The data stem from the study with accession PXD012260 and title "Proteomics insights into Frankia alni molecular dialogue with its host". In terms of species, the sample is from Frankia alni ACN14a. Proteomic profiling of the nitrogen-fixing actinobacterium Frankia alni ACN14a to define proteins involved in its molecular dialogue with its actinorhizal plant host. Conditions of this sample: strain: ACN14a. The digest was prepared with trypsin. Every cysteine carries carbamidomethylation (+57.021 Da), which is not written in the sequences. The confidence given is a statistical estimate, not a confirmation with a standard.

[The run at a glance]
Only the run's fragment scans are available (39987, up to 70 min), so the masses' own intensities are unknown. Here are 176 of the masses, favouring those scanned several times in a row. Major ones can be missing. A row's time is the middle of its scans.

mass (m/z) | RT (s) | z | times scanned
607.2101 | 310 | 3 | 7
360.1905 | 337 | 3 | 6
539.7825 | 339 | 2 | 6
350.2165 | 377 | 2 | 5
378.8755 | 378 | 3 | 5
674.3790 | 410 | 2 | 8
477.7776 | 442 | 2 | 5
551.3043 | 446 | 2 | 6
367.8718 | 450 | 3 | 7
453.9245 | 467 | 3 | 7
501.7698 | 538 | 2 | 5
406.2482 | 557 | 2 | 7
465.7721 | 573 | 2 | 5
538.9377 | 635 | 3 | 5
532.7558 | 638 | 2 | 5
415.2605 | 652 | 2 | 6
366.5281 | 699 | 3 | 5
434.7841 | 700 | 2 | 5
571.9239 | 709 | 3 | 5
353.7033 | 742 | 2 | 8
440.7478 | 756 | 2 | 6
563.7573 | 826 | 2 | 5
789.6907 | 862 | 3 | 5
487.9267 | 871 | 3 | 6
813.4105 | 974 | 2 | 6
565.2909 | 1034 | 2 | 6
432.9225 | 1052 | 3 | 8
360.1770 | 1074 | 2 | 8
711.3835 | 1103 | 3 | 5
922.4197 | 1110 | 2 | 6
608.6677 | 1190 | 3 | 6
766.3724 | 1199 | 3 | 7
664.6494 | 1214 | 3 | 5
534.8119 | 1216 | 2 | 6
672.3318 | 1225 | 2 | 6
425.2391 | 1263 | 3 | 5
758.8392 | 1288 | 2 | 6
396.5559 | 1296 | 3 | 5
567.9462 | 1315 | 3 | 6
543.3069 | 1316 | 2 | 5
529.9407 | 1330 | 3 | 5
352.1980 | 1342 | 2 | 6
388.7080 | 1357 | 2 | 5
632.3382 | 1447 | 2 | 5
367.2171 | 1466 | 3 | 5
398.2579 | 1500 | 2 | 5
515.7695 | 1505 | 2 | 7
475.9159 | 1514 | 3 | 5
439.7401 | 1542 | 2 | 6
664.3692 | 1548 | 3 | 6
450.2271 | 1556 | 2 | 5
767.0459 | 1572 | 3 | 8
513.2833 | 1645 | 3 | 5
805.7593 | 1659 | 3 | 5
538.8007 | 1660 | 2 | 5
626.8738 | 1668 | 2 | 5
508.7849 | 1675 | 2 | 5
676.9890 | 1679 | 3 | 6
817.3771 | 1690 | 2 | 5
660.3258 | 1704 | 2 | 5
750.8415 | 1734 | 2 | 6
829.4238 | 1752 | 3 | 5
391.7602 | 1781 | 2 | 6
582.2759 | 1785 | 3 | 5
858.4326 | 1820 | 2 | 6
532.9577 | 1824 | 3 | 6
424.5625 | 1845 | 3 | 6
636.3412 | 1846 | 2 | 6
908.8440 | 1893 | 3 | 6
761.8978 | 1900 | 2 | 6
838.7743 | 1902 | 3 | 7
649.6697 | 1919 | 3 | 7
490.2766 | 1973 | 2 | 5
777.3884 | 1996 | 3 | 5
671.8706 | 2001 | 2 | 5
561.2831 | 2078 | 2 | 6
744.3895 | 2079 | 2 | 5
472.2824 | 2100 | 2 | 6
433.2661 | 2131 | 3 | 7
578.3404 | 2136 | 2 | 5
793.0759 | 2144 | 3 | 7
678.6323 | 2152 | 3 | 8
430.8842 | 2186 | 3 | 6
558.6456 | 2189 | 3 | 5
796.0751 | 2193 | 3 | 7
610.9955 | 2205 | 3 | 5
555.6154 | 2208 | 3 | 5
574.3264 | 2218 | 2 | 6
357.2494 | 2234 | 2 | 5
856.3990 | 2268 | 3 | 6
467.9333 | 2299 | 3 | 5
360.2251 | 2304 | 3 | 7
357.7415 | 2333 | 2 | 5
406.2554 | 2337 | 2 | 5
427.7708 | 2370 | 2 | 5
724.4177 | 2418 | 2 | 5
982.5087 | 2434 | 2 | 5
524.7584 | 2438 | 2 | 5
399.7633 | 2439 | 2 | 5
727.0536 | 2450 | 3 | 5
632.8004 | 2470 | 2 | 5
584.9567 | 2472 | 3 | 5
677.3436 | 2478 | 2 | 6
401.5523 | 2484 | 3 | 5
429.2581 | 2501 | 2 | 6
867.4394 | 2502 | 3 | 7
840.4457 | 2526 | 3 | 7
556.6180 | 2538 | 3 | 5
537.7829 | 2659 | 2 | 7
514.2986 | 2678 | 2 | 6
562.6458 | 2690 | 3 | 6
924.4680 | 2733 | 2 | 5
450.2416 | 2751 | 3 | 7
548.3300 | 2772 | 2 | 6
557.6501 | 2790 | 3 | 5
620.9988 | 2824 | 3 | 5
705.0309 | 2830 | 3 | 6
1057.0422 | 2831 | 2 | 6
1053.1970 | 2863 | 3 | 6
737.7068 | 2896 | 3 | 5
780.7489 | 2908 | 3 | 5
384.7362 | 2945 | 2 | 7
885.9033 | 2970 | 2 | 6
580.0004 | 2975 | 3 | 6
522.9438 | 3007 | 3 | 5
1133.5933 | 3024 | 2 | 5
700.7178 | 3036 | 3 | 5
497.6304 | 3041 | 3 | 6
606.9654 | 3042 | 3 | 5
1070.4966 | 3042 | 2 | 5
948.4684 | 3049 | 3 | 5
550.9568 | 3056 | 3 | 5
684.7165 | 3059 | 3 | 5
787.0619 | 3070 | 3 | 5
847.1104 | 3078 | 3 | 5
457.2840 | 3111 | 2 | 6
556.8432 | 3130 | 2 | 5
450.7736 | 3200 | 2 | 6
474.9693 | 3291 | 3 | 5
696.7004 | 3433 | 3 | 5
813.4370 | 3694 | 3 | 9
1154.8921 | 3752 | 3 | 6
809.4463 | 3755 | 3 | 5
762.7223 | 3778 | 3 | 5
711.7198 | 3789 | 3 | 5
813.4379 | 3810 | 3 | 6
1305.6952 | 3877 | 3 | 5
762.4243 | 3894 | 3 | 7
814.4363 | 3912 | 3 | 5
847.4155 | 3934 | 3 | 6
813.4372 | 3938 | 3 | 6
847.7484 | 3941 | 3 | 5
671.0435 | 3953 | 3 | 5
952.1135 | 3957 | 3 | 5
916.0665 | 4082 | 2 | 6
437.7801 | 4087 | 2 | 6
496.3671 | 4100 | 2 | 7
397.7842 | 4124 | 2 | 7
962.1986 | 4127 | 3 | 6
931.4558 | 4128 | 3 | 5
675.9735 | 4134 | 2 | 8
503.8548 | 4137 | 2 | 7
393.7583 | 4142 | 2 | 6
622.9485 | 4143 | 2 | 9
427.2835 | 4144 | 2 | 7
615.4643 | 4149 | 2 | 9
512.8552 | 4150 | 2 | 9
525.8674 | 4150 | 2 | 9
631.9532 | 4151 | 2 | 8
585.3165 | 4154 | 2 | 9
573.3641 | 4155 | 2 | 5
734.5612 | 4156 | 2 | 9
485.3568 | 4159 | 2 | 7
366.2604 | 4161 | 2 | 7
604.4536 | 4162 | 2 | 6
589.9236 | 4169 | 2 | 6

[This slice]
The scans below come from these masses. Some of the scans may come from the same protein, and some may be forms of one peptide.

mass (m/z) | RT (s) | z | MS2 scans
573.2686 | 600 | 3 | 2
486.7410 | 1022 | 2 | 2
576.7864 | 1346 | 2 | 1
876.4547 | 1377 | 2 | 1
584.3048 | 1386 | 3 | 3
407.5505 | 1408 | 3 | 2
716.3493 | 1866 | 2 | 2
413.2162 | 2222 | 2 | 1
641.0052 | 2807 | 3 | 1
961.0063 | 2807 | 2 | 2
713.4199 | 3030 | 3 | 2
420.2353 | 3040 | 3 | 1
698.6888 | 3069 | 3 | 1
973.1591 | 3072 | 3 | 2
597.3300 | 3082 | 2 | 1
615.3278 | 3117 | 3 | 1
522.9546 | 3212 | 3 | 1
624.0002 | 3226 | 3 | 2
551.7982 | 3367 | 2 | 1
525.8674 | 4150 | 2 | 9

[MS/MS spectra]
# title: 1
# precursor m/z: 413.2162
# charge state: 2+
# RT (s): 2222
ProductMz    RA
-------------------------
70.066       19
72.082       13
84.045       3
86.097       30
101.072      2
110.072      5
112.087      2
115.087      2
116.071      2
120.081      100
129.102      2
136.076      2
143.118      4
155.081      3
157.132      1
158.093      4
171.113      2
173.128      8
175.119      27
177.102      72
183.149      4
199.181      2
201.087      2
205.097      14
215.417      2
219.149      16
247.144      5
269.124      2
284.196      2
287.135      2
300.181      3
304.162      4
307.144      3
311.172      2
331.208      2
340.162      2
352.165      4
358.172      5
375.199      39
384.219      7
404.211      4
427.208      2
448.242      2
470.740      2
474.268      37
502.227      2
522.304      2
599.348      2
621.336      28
Best candidate: GFFVAER (near certain)
Source protein: Mycothiol acetyltransferase (mshD, Q0RS64)
Ion assignments:
mz,ion
120.081,imm F
177.102,a2
375.199,y3
474.268,y4
621.336,y5
175.119,y1
219.149,internal FV-CO
205.097,b2
72.082,imm V
247.144,internal FV
358.172,y3-NH3
143.118,internal VA-CO
352.165,b3
304.162,y2
404.211,precursor-H2O^2+
158.093,y1-NH3
84.045,imm E-H2O
201.087,internal AE
171.113,internal VA
287.135,y2-NH3
112.087,imm R-NH3
311.172,y5^2+

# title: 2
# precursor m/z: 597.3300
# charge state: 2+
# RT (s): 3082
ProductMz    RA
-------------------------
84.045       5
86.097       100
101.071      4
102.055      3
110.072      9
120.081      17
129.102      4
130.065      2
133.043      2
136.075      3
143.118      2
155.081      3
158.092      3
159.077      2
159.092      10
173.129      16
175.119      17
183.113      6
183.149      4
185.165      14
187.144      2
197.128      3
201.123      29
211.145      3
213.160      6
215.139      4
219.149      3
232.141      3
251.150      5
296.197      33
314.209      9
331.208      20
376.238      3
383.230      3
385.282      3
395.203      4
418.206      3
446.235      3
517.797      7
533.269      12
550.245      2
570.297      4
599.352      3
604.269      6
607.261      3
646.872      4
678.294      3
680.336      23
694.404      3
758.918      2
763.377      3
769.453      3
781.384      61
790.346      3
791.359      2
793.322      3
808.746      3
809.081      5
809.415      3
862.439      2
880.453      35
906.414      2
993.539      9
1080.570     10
Best candidate: ISIVTFSDVGR (near certain)
Source protein: VWFA domain-containing protein (FRAAL5146, Q0RFF8)
Ion assignments:
mz,ion
86.097,imm L/I
781.384,y7
880.453,y8
296.197,b3-H2O
201.123,b2
680.336,y6
331.208,y3
175.119,y1
120.081,imm F
173.129,a2
185.165,internal IV-CO
533.269,y5
1080.570,y10
993.539,y9
314.209,b3
213.160,internal IV
183.113,b2-H2O
446.235,y4
232.141,y2
763.377,y7-H2O
158.092,y1-NH3
862.439,y8-H2O

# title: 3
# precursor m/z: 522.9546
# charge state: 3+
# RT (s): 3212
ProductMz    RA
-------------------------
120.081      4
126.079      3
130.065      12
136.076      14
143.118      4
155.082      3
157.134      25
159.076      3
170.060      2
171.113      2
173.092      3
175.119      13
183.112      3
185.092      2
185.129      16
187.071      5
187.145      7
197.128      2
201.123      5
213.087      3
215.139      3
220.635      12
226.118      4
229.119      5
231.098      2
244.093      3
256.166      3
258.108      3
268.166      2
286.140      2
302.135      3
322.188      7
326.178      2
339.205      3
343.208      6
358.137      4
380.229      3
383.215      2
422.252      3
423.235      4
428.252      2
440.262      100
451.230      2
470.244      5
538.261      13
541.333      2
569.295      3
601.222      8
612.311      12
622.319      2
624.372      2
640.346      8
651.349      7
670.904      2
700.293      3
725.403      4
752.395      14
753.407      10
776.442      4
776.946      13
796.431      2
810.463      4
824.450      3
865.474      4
Best candidate: ALATALTEALGDPPAR (near certain)
Source protein: Mycothiol acetyltransferase (mshD, Q0RS64)
Ion assignments:
mz,ion
440.262,y4
157.134,a2
185.129,b2
175.119,y1
538.261,y5-NH3
612.311,y6
220.635,y4^2+
753.407,b8-H2O
187.145,internal LT-CO
343.208,y3
423.235,y4-NH3
143.118,internal LG-CO
215.139,internal LT
339.205,b4-H2O
302.135,internal TEA
422.252,y4-H2O
213.087,internal DP
155.082,internal AT-H2O
173.092,internal AT
256.166,b3
824.450,b9-H2O
428.252,b5
197.128,internal LT-H2O
796.431,y8
624.372,b7-H2O
286.140,internal LGD
171.113,internal LG
185.092,internal DP-CO
231.098,internal TE
541.333,b6
Likely also present: DQNNEVITLSEFR (3+), giving b2 244.093, y2 322.188, b3 358.137, y3 451.230, b5 601.222, y5 651.349, b6 700.293, y6 752.395, y7 865.474

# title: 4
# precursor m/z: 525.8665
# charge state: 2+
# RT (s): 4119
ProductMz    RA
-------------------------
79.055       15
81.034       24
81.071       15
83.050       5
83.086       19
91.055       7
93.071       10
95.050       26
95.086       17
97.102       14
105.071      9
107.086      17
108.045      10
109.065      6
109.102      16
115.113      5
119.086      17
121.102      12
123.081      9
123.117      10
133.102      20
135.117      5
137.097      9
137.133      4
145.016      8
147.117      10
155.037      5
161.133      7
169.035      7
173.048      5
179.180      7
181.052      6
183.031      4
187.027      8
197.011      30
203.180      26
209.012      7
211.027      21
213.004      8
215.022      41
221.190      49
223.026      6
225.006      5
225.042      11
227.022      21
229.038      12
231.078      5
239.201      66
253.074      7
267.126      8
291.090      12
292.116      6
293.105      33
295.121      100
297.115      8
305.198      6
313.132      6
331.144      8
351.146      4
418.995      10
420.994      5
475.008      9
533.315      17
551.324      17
Best candidate: unidentified

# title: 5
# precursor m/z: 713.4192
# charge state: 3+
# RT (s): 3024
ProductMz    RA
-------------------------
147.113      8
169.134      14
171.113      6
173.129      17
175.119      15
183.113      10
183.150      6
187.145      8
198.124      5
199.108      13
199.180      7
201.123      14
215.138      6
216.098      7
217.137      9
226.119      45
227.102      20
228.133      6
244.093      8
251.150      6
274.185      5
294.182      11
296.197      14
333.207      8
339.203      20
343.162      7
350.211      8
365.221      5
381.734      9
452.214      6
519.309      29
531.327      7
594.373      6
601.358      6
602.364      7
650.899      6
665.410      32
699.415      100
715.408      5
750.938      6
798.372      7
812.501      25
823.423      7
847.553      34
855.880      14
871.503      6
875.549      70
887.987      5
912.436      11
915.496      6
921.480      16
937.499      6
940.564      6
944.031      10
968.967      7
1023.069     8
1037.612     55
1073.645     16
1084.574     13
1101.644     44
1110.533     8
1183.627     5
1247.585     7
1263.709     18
Best candidate: RPLGAVAPLPEPQLPAGVTVR (near certain)
Source protein: Mycothiol acetyltransferase (mshD, Q0RS64)
Ion assignments:
mz,ion
699.415,y7
875.549,b9
1037.612,y10
226.119,internal PQ
1101.644,b11
847.553,a9
665.410,b7
519.309,y10^2+
812.501,y8
227.102,internal PE
339.203,internal PQL
1263.709,y12
173.129,internal VT-CO
1073.645,a11
175.119,y1
201.123,internal VT
199.108,internal PE-CO
183.113,internal VT-H2O
381.734,b8^2+
350.211,y7^2+
333.207,b7^2+
602.364,y6
531.327,y5
940.564,y9
452.214,internal PEPQ
171.113,internal LG
228.133,internal GAV
594.373,b6
198.124,internal PQ-CO
274.185,y2

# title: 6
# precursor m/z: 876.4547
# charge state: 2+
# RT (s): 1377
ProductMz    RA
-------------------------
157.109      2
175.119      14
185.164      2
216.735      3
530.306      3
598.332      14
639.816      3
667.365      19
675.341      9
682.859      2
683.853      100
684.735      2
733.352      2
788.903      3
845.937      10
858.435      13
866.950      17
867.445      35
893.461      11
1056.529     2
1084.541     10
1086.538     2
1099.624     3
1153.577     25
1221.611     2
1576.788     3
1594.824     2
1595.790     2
Best candidate: LVGDGRPYPEHGLGQR with an M+1 precursor (near certain)
Source protein: Transcription regulator of the Arc/MetJ class (FRAAL0085, Q0RUH2)
Ion assignments:
mz,ion
683.853,y12^2+
867.445,precursor-NH3^2+
1153.577,y10
667.365,y6
866.950,precursor-H2O^2+
175.119,y1
598.332,b6
893.461,y8
1084.541,b10
675.341,y12-NH3^2+
639.816,b12^2+
530.306,y5
1576.788,b15
788.903,b15^2+
1056.529,y9
185.164,a2
1221.611,b11
157.109,y1-H2O

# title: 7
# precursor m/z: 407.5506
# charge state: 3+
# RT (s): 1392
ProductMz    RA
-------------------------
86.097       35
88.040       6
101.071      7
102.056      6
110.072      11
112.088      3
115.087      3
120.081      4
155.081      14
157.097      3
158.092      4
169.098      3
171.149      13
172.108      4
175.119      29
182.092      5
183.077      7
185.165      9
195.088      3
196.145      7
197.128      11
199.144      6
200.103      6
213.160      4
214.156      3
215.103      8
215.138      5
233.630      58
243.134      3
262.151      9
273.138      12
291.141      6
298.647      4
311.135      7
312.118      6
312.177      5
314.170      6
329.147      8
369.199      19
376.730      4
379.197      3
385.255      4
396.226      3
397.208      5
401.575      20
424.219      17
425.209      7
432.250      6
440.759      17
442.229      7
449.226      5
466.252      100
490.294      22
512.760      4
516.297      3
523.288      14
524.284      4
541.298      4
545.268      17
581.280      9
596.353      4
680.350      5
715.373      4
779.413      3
Best candidate: QAEIVVDPGHR (near certain)
Source protein: Mycothiol acetyltransferase (mshD, Q0RS64)
Ion assignments:
mz,ion
466.252,y4
233.630,y4^2+
86.097,imm L/I
175.119,y1
369.199,y3
424.219,b4-H2O
155.081,internal PG
523.288,b5-H2O
171.149,internal VV-CO
110.072,imm H
185.165,internal IV-CO
581.280,y5
329.147,b3
215.103,internal VD
183.077,b2-NH3
442.229,b4
101.071,a1
311.135,b3-H2O
88.040,imm D
314.170,internal AEI
199.144,internal VV
200.103,b2
102.056,imm E
291.141,y5^2+
312.118,b3-NH3
215.138,internal EI-CO
312.177,y2
449.226,y4-NH3
182.092,b2-H2O
680.350,y6
213.160,internal IV
541.298,b5
172.108,a2
158.092,y1-NH3
243.134,internal EI
112.088,imm R-NH3
779.413,y7
195.088,internal GH

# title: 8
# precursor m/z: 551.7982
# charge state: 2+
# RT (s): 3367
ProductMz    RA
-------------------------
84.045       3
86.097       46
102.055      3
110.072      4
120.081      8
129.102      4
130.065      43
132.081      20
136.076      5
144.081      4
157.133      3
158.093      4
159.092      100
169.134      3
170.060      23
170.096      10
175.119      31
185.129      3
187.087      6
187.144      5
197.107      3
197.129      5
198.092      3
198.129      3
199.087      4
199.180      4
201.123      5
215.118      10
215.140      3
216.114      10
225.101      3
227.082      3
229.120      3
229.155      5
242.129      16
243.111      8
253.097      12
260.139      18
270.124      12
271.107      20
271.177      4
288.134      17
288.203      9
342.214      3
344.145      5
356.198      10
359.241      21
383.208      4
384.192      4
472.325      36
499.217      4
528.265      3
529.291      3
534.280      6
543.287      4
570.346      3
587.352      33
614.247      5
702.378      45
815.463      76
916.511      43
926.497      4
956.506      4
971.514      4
Best candidate: WTLDDLALR (near certain)
Source protein: Mycothiol acetyltransferase (mshD, Q0RS64)
Ion assignments:
mz,ion
159.092,imm W
815.463,y7
86.097,imm L/I
702.378,y6
916.511,y8
472.325,y4
587.352,y5
175.119,y1
359.241,y3
260.139,a2
288.134,b2
270.124,b2-H2O
288.203,y2
187.144,internal TL-CO
344.145,internal LDD
197.129,internal TL-H2O
201.123,internal LD-CO
543.287,precursor-NH3^2+
383.208,b3-H2O
158.093,y1-NH3
271.177,y2-NH3
157.133,internal LA-CO
229.120,internal LD
342.214,y3-NH3
185.129,internal LA
215.140,internal TL

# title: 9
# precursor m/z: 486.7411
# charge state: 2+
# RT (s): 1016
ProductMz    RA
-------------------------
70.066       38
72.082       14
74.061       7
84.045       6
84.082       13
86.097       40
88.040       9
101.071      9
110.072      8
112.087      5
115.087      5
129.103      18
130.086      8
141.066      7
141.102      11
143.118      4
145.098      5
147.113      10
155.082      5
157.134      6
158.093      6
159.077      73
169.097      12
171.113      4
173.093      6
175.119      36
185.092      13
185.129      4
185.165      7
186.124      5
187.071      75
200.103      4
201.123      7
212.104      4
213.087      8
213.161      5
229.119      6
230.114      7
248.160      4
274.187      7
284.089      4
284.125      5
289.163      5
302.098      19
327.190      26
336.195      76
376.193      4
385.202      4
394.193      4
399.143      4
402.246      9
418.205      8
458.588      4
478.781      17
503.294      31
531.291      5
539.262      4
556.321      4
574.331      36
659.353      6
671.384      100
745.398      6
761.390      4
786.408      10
Best candidate: DADPATQVR (near certain)
Source protein: VWFA domain-containing protein (FRAAL5146, Q0RFF8)
Ion assignments:
mz,ion
671.384,y6
336.195,y6^2+
187.071,b2
159.077,a2
70.066,imm P
574.331,y5
175.119,y1
503.294,y4
327.190,y6-H2O^2+
302.098,b3
72.082,imm V
185.092,internal DP-CO
169.097,internal PA
141.102,internal PA-CO
786.408,y7
88.040,a1
101.071,imm Q
402.246,y3
213.087,internal DP
230.114,internal TQ
274.187,y2
74.061,imm T
158.093,y1-NH3
84.045,imm Q-NH3
173.093,internal AT
155.082,internal AT-H2O
284.125,internal ADP
145.098,internal AT-CO
112.087,imm R-NH3
212.104,internal TQ-H2O
556.321,y5-H2O
284.089,b3-H2O

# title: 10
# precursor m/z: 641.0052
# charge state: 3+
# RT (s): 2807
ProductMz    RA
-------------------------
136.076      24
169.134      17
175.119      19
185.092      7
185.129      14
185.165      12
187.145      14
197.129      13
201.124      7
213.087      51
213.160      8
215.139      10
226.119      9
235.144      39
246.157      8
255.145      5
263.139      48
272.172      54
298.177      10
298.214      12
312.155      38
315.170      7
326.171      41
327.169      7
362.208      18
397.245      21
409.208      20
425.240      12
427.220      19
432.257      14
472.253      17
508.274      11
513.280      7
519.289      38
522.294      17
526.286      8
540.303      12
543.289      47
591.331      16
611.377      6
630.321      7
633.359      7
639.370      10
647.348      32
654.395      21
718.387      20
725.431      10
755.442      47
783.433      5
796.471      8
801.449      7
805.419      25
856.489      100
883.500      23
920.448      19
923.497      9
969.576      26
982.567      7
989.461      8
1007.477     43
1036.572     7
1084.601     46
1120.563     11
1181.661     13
Best candidate: VYVLTGPALSDSAQSSVAR (near certain)
Source protein: Transcription regulator of the Arc/MetJ class (FRAAL0085, Q0RUH2)
Ion assignments:
mz,ion
263.139,b2
1007.477,y10
235.144,a2
519.289,y5
647.348,y6
805.419,y8
136.076,imm Y
718.387,y7
920.448,y9
175.119,y1
362.208,b3
432.257,y4
1120.563,y11
226.119,internal GPA
246.157,y2
989.461,y10-H2O
801.449,b8
630.321,y6-NH3
327.169,internal TGPA
633.359,b6
315.170,y6-H2O^2+
Likely also present: VPDITIVAAEPR (2+), giving b2 197.129, y2 272.172, b3 312.155, b4 425.240, y4 472.253, b5 526.286, y5 543.289, b6 639.370, y7 755.442, y8 856.489, y9 969.576, y10 1084.601, y11 1181.661

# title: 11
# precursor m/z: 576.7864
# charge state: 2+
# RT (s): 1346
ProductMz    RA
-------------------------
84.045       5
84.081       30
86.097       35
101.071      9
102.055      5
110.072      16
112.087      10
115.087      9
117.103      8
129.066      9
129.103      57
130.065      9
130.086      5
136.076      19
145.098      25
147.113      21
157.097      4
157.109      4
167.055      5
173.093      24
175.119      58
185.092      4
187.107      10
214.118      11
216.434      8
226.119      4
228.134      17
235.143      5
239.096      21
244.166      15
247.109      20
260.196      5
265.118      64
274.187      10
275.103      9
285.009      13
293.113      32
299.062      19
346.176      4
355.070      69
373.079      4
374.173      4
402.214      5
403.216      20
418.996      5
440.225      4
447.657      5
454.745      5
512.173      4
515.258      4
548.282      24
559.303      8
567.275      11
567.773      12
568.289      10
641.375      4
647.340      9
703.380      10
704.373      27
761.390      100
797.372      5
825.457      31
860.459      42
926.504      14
Best candidate: EYVGGVNTGTR (near certain)
Source protein: Cupin 2 conserved barrel domain-containing protein (FRAAL0923, Q0RS76)
Ion assignments:
mz,ion
761.390,y8
265.118,a2
175.119,y1
860.459,y9
293.113,b2
704.373,y7
548.282,y5
136.076,imm Y
214.118,internal VGG
112.087,imm R-NH3
275.103,b2-H2O
84.045,imm E-H2O
102.055,a1
374.173,b3-H2O
157.109,y1-H2O

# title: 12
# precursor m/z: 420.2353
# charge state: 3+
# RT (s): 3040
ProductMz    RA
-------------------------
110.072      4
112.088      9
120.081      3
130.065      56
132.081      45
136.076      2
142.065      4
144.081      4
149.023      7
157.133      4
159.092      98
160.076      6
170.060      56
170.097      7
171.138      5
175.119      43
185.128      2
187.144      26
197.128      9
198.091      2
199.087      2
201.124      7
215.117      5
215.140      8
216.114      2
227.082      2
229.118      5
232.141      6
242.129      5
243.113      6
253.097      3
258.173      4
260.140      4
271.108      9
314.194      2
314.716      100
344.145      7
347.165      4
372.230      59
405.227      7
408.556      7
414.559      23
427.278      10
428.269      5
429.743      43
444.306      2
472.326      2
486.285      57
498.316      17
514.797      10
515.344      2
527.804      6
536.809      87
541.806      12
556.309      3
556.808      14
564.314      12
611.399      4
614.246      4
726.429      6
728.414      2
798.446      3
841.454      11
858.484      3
Compared with scan 8, the neutral mass is about 156.10 Da heavier. Shared peaks include that scan's y1. Shifted by that mass: that scan's y2 to 444.306 (y3 here), y3 to 515.344 (y4 here), y6 to 858.484 (y7 here).
Best candidate: WTLDDLALRR (near certain)
Source protein: Mycothiol acetyltransferase (mshD, Q0RS64)
Ion assignments:
mz,ion
314.716,y5^2+
159.092,imm W
536.809,y9^2+
372.230,y6^2+
486.285,y8^2+
429.743,y7^2+
175.119,y1
187.144,internal TL-CO
414.559,precursor-NH3^3+
498.316,y4-NH3
841.454,y7-NH3
427.278,y3-NH3
112.088,imm R-NH3
197.128,internal TL-H2O
215.140,internal TL
201.124,internal LD-CO
344.145,internal LDD
527.804,y9-H2O^2+
726.429,y6-NH3
229.118,internal LD
260.140,a2
611.399,y5-NH3
157.133,internal LA-CO
258.173,y4^2+
858.484,y7
314.194,y2-NH3
444.306,y3
185.128,internal LA
515.344,y4

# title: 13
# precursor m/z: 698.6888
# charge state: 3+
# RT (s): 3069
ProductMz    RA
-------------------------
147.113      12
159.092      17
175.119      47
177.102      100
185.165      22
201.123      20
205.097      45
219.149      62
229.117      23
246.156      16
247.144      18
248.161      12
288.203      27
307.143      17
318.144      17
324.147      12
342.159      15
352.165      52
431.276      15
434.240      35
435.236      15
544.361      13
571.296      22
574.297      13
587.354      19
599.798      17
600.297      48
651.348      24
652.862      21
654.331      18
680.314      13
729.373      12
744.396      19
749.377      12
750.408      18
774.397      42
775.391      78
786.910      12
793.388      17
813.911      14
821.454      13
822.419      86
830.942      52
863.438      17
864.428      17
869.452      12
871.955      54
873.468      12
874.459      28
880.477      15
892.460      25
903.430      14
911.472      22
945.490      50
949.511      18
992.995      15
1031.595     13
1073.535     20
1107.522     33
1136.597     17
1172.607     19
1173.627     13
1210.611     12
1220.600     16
Compared with scan 1, this peptide measures about 1268.63 Da heavier. Recurring here: scan 1's b2 and b3. Moved by the same mass, divided by the ion's charge: scan 1's y5^2+ to 945.490 (y16^2+ here).
Best candidate: GFFVAERDGQLVGFHWTK (near certain)
Source protein: Mycothiol acetyltransferase (mshD, Q0RS64)
Ion assignments:
mz,ion
177.102,a2
822.419,y14^2+
775.391,y6
219.149,internal FV-CO
871.955,y15^2+
352.165,b3
945.490,y16^2+
205.097,b2
434.240,y3
1107.522,b10
874.459,y7
571.296,y4
247.144,internal FV
159.092,imm W
863.438,y15-NH3^2+
1220.600,b11
342.159,internal GFH
813.911,y14-NH3^2+
147.113,y1
248.161,y2
324.147,internal HW

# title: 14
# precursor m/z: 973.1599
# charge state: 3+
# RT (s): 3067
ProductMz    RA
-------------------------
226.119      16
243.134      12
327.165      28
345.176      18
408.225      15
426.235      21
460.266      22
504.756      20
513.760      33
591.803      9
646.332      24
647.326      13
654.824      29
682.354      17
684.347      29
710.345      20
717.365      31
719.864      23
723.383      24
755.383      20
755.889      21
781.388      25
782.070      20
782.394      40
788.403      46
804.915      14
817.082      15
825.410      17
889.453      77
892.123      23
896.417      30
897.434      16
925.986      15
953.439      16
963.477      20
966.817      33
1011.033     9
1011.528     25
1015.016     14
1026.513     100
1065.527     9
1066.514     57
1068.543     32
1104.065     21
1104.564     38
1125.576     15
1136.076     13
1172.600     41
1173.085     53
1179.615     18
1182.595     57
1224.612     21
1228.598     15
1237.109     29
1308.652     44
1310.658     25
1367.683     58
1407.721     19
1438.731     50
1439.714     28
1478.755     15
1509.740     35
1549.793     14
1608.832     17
Best candidate: GSVTVEHADGIIEVAAGQGVHTAAGEWVR with an M+1 precursor (near certain)
Source protein: Cupin 2 conserved barrel domain-containing protein (FRAAL0923, Q0RS76)
Ion assignments:
mz,ion
1026.513,y9
889.453,y8
1367.683,y13
1182.595,y11
1066.514,b11
1438.731,y14
788.403,y7
1308.652,b13
1172.600,y23^2+
782.394,b8 isotope
1104.564,y22^2+ isotope
1509.740,y15
513.760,y9^2+
966.817,precursor-H2O^3+
1068.543,y21^2+
717.365,y6
896.417,b9
1237.109,y24^2+
654.824,b13^2+
684.347,y13^2+
327.165,b4-H2O
781.388,b8
1310.658,y12
1011.528,y20^2+ isotope
646.332,y5
719.864,y14^2+
460.266,y3
1104.065,y22^2+
426.235,b5-H2O
755.889,y15^2+ isotope
504.756,y9-H2O^2+
755.383,y15^2+
710.345,b7
1407.721,b14
1179.615,b12
345.176,b4
682.354,a7
1608.832,y16
226.119,b3-H2O
953.439,b10
1228.598,y24-NH3^2+
925.986,y18^2+
1478.755,b15
1125.576,y10
1549.793,b16
804.915,y16^2+
647.326,y12-NH3^2+
1136.076,b24^2+
243.134,internal IE
1011.033,y20^2+
591.803,y11^2+

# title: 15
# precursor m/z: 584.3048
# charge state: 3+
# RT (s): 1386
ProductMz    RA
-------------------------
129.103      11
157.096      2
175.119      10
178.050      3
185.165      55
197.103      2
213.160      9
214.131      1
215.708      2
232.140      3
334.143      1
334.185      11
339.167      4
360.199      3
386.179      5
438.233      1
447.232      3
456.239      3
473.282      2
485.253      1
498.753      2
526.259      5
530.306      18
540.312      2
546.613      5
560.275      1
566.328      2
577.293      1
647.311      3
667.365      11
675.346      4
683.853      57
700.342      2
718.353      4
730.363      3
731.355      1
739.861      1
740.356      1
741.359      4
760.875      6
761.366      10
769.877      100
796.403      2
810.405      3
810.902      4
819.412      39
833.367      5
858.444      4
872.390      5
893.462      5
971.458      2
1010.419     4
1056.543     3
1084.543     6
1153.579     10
Best candidate: LVGDGRPYPEHGLGQR (near certain)
Source protein: Transcription regulator of the Arc/MetJ class (FRAAL0085, Q0RUH2)
Ion assignments:
mz,ion
769.877,y14^2+
683.853,y12^2+
185.165,a2
819.412,y15^2+
530.306,y5
667.365,y6
334.185,y6^2+
129.103,internal VG-CO
761.366,y14-NH3^2+
1153.579,y10
175.119,y1
213.160,b2
1084.543,b10
760.875,y14-H2O^2+
546.613,y15^3+
893.462,y8
386.179,internal GDGR
741.359,y13^2+
810.902,y15-NH3^2+
675.346,y12-NH3^2+
858.444,b8
360.199,y3
447.232,y8^2+
810.405,y15-H2O^2+
1056.543,a10
473.282,y4
796.403,y7
157.096,internal VG
438.233,y8-H2O^2+
577.293,y10^2+
214.131,internal GR

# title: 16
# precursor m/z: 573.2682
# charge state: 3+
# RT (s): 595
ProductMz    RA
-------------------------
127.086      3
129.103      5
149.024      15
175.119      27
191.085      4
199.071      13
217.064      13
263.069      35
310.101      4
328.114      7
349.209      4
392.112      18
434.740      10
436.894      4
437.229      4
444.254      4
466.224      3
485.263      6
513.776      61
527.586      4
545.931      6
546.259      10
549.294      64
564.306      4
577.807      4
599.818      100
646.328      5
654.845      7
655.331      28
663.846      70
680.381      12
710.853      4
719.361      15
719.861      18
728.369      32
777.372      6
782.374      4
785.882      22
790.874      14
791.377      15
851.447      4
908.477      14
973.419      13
Best candidate: no peptide assigned

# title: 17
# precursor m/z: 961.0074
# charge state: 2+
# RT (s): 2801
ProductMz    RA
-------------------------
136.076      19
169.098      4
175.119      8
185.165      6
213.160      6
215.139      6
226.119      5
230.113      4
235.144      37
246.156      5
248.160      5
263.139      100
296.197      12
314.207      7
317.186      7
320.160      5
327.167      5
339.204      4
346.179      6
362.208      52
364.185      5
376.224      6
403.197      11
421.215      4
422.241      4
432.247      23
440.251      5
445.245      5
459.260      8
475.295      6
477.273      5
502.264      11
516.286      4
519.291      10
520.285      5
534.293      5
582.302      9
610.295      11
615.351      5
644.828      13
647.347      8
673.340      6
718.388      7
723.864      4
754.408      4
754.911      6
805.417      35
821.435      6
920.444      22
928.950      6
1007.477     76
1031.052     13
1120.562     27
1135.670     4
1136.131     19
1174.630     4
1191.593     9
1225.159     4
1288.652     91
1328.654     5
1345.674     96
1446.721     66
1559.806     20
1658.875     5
The same neutral mass as scan 10, in a different charge state and at about the same time. The peaks in common include that scan's y2, y5, y6, y7, y8, y9, y10 and y11.
Best candidate: VYVLTGPALSDSAQSSVAR (near certain)
Source protein: Transcription regulator of the Arc/MetJ class (FRAAL0085, Q0RUH2)
Ion assignments:
mz,ion
263.139,b2
1345.674,y14
1288.652,y13
1007.477,y10
1446.721,y15
362.208,b3
235.144,a2
805.417,y8
1120.562,y11
920.444,y9
1559.806,y16
136.076,imm Y
644.828,y13^2+
296.197,internal VLT-H2O
502.264,y5-NH3
519.291,y5
1191.593,y12
647.347,y6
175.119,y1
314.207,internal VLT
718.388,y7
185.165,internal VL-CO
213.160,internal VL
673.340,y14^2+
821.435,y17-NH3^2+
215.139,internal LT
475.295,b4
376.224,internal YVL
615.351,b6-H2O
246.156,y2
1328.654,y14-NH3
226.119,internal GPA
1658.875,y17
477.273,internal YVLT
327.167,internal TGPA
169.098,internal PA
723.864,y15^2+
339.204,internal GPAL

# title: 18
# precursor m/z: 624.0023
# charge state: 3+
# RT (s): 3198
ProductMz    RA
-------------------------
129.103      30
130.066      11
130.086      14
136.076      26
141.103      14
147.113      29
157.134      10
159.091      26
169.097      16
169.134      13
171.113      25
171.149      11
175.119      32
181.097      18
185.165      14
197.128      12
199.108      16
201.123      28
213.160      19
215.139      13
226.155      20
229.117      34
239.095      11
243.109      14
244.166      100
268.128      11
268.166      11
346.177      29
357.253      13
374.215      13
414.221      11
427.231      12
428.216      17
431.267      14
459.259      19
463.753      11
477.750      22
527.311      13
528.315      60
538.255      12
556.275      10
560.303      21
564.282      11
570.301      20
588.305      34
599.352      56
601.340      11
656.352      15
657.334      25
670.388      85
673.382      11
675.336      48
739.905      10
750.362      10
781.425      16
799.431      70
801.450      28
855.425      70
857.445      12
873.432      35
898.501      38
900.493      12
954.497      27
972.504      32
Best candidate: PTFIESPTVVEAAGNLPK (near certain)
Source protein: Cupin 2 conserved barrel domain-containing protein (FRAAL0923, Q0RS76)
Ion assignments:
mz,ion
244.166,y2
670.388,y7
799.431,y8
855.425,b8-H2O
528.315,y5
599.352,y6
675.336,b6
898.501,y9
873.432,b8
229.117,internal VE
588.305,b5
972.504,b9
129.103,y1-H2O
346.177,b3
147.113,y1
201.123,internal TV
954.497,b9-H2O
171.113,a2
226.155,y2-H2O
459.259,b4
181.097,b2-H2O
199.108,b2
781.425,y8-H2O
130.086,y1-NH3
243.109,internal AGN
431.267,a4
357.253,y3

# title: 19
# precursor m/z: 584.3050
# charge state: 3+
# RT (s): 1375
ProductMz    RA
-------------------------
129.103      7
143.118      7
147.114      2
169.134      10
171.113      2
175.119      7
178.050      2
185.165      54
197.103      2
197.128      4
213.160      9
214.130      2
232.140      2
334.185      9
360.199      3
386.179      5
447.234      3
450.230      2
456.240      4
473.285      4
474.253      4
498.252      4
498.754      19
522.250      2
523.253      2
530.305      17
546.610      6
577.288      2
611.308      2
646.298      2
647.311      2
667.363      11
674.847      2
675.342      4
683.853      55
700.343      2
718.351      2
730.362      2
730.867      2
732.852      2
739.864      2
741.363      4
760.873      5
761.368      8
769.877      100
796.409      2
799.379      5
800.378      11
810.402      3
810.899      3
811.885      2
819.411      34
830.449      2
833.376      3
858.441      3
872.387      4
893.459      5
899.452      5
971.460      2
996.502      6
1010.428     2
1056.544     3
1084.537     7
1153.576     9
The same precursor as scan 15 and at about the same time. Recurring here: scan 15's y8^2+, y10, y10^2+, y12^2+, y13^2+, y14^2+, y15^2+ and y15^3+.
Best candidate: LVGDGRPYPEHGLGQR (near certain)
Source protein: Transcription regulator of the Arc/MetJ class (FRAAL0085, Q0RUH2)
Ion assignments:
mz,ion
769.877,y14^2+
683.853,y12^2+
185.165,a2
819.411,y15^2+
530.305,y5
667.363,y6
1153.576,y10
213.160,b2
334.185,y6^2+
761.368,y14-NH3^2+
1084.537,b10
143.118,internal GL-CO
175.119,y1
546.610,y15^3+
893.459,y8
760.873,y14-H2O^2+
386.179,internal GDGR
741.363,y13^2+
675.342,y12-NH3^2+
473.285,y4
360.199,y3
447.234,y8^2+
858.441,b8
810.899,y15-NH3^2+
810.402,y15-H2O^2+
1056.544,a10
796.409,y7
577.288,y10^2+
214.130,internal GR
830.449,a8
171.113,internal GL
611.308,b11^2+
732.852,y13-NH3^2+
674.847,y12-H2O^2+

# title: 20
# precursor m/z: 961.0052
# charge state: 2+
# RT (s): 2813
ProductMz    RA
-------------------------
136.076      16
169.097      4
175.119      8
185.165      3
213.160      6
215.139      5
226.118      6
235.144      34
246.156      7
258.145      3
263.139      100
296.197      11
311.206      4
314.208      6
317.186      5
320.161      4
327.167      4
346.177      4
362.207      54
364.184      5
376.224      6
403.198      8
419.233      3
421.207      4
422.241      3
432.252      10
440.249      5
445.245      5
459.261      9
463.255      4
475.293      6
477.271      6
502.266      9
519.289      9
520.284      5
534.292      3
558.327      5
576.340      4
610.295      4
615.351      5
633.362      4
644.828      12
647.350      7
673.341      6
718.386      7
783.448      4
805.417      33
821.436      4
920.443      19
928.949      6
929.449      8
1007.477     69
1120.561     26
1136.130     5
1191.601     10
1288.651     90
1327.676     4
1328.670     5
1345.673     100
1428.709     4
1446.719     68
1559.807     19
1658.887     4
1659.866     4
The same neutral mass as scan 10, in a different charge state and at about the same time. Recurring here: scan 10's y2, y5, y6, y7, y8, y9, y10 and y11.
Best candidate: VYVLTGPALSDSAQSSVAR (near certain)
Source protein: Transcription regulator of the Arc/MetJ class (FRAAL0085, Q0RUH2)
Ion assignments:
mz,ion
263.139,b2
1345.673,y14
1288.651,y13
1007.477,y10
1446.719,y15
362.207,b3
235.144,a2
805.417,y8
1120.561,y11
920.443,y9
1559.807,y16
136.076,imm Y
644.828,y13^2+
296.197,internal VLT-H2O
1191.601,y12
502.266,y5-NH3
519.289,y5
175.119,y1
647.350,y6
246.156,y2
718.386,y7
314.208,internal VLT
477.271,internal YVLT
376.224,internal YVL
475.293,b4
226.118,internal GPA
213.160,internal VL
673.341,y14^2+
215.139,internal LT
558.327,b5-H2O
615.351,b6-H2O
169.097,internal PA
633.362,b6
1658.887,y17
327.167,internal TGPA
1428.709,y15-H2O
576.340,b5
783.448,b8-H2O
258.145,internal SVA
185.165,internal VL-CO

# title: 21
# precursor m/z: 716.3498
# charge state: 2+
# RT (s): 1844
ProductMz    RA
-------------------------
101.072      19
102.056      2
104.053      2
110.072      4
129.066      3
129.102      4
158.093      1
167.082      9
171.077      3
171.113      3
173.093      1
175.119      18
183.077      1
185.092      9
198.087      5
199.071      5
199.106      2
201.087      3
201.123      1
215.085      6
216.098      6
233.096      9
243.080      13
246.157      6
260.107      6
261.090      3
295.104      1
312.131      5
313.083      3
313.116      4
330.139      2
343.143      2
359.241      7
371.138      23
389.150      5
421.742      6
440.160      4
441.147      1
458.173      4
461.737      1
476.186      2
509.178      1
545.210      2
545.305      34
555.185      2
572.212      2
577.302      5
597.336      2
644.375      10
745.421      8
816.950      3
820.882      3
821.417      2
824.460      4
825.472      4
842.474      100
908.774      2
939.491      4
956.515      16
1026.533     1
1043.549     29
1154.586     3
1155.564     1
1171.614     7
Best candidate: EMQSNPTVGEIAR (near certain)
Source protein: VWFA domain-containing protein (FRAAL5146, Q0RFF8)
Ion assignments:
mz,ion
842.474,y8
545.305,y5
1043.549,y10
371.138,b3-H2O
101.072,imm Q
175.119,y1
956.515,y9
243.080,b2-H2O
644.375,y6
233.096,a2
745.421,y7
1171.614,y11
359.241,y3
216.098,internal QS
260.107,internal MQ
246.157,y2
421.742,y8^2+
198.087,internal QS-H2O
577.302,y11-H2O^2+
312.131,internal QSN-H2O
389.150,b3
824.460,y8-H2O
458.173,b4-H2O
939.491,y9-NH3
171.113,internal PT-CO
261.090,b2
1154.586,y11-NH3
330.139,internal QSN
104.053,imm M
572.212,b5-H2O
102.056,a1
476.186,b4
199.106,internal PT
201.123,internal TV
158.093,y1-NH3

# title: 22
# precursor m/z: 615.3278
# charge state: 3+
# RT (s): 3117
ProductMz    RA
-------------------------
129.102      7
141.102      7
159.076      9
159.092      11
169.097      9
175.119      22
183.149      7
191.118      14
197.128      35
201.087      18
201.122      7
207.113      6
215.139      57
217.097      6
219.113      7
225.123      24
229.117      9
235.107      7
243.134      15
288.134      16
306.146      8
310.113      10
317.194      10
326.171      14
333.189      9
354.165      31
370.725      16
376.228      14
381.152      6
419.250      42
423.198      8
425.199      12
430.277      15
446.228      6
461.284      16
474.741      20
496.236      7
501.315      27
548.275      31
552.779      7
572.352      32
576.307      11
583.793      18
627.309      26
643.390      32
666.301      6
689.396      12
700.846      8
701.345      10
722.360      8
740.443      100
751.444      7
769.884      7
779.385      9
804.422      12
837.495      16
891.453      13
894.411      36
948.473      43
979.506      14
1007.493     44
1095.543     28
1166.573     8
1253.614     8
Best candidate: LDVWAHGDLPPAAALAAR (very likely)
Source protein: Mycothiol acetyltransferase (mshD, Q0RS64)
Ion assignments:
mz,ion
740.443,y8
1007.493,b9
419.250,y9^2+
894.411,b8
572.352,y6
643.390,y7
501.315,y5
175.119,y1
370.725,y8^2+
837.495,y9
430.277,y4
979.506,a9
326.171,internal DLP
159.092,imm W
317.194,y3
310.113,internal HGD
779.385,b7
229.117,b2
722.360,b6
423.198,internal HGDL
201.122,a2
552.779,b10^2+
381.152,internal AHGD
Likely also present: ELEAFSAFGSDLDKASR (3+), giving b2 243.134, y3 333.189, y4 461.284, y5 576.307, y6 689.396, y7 804.422, y8 891.453, y9 948.473, y10 1095.543, y12 1253.614

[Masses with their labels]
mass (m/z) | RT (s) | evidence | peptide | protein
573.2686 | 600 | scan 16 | unlabelled | -
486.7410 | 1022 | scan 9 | DADPATQVR | VWFA domain-containing protein (Q0RFF8)
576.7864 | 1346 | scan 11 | EYVGGVNTGTR | Cupin 2 conserved barrel domain-containing protein (Q0RS76)
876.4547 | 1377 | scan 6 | LVGDGRPYPEHGLGQR with an M+1 precursor | Transcription regulator of the Arc/MetJ class (Q0RUH2)
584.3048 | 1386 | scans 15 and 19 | LVGDGRPYPEHGLGQR | Transcription regulator of the Arc/MetJ class (Q0RUH2)
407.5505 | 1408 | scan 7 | QAEIVVDPGHR | mshD
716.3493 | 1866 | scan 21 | EMQSNPTVGEIAR | VWFA domain-containing protein (Q0RFF8)
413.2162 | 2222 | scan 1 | GFFVAER | mshD
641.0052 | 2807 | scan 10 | VYVLTGPALSDSAQSSVAR | Transcription regulator of the Arc/MetJ class (Q0RUH2)
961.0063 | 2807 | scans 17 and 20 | VYVLTGPALSDSAQSSVAR | Transcription regulator of the Arc/MetJ class (Q0RUH2)
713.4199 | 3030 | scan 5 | RPLGAVAPLPEPQLPAGVTVR | mshD
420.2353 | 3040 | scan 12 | WTLDDLALRR | mshD
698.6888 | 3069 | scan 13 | GFFVAERDGQLVGFHWTK | mshD
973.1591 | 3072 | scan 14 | GSVTVEHADGIIEVAAGQGVHTAAGEWVR with an M+1 precursor | Cupin 2 conserved barrel domain-containing protein (Q0RS76)
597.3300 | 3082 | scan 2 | ISIVTFSDVGR | VWFA domain-containing protein (Q0RFF8)
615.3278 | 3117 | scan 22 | LDVWAHGDLPPAAALAAR | mshD
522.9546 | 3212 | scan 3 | ALATALTEALGDPPAR | mshD
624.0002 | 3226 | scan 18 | PTFIESPTVVEAAGNLPK | Cupin 2 conserved barrel domain-containing protein (Q0RS76)
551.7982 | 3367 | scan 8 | WTLDDLALR | mshD
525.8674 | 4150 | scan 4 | unlabelled | -

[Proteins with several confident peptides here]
- Scans 1, 3, 5, 7, 8, 12, 13 and 22: 8 peptides of Mycothiol acetyltransferase (mshD, Q0RS64). These scans cover residues 95-105, 112-145, 159-179, 207-216 and 225-242 of its 333 residues.
- Scans 2, 9 and 21: 3 peptides of VWFA domain-containing protein (FRAAL5146, Q0RFF8). These scans cover residues 23-46 and 158-166 of its 209 residues.
- Scans 6, 10, 15, 17, 19 and 20: 2 peptides of Transcription regulator of the Arc/MetJ class (FRAAL0085, Q0RUH2). These scans cover residues 7-22 and 95-113 of its 113 residues.
- Scans 11, 14 and 18: 3 peptides of Cupin 2 conserved barrel domain-containing protein (FRAAL0923, Q0RS76). These scans cover residues 2-19, 23-33 and 64-92 of its 122 residues.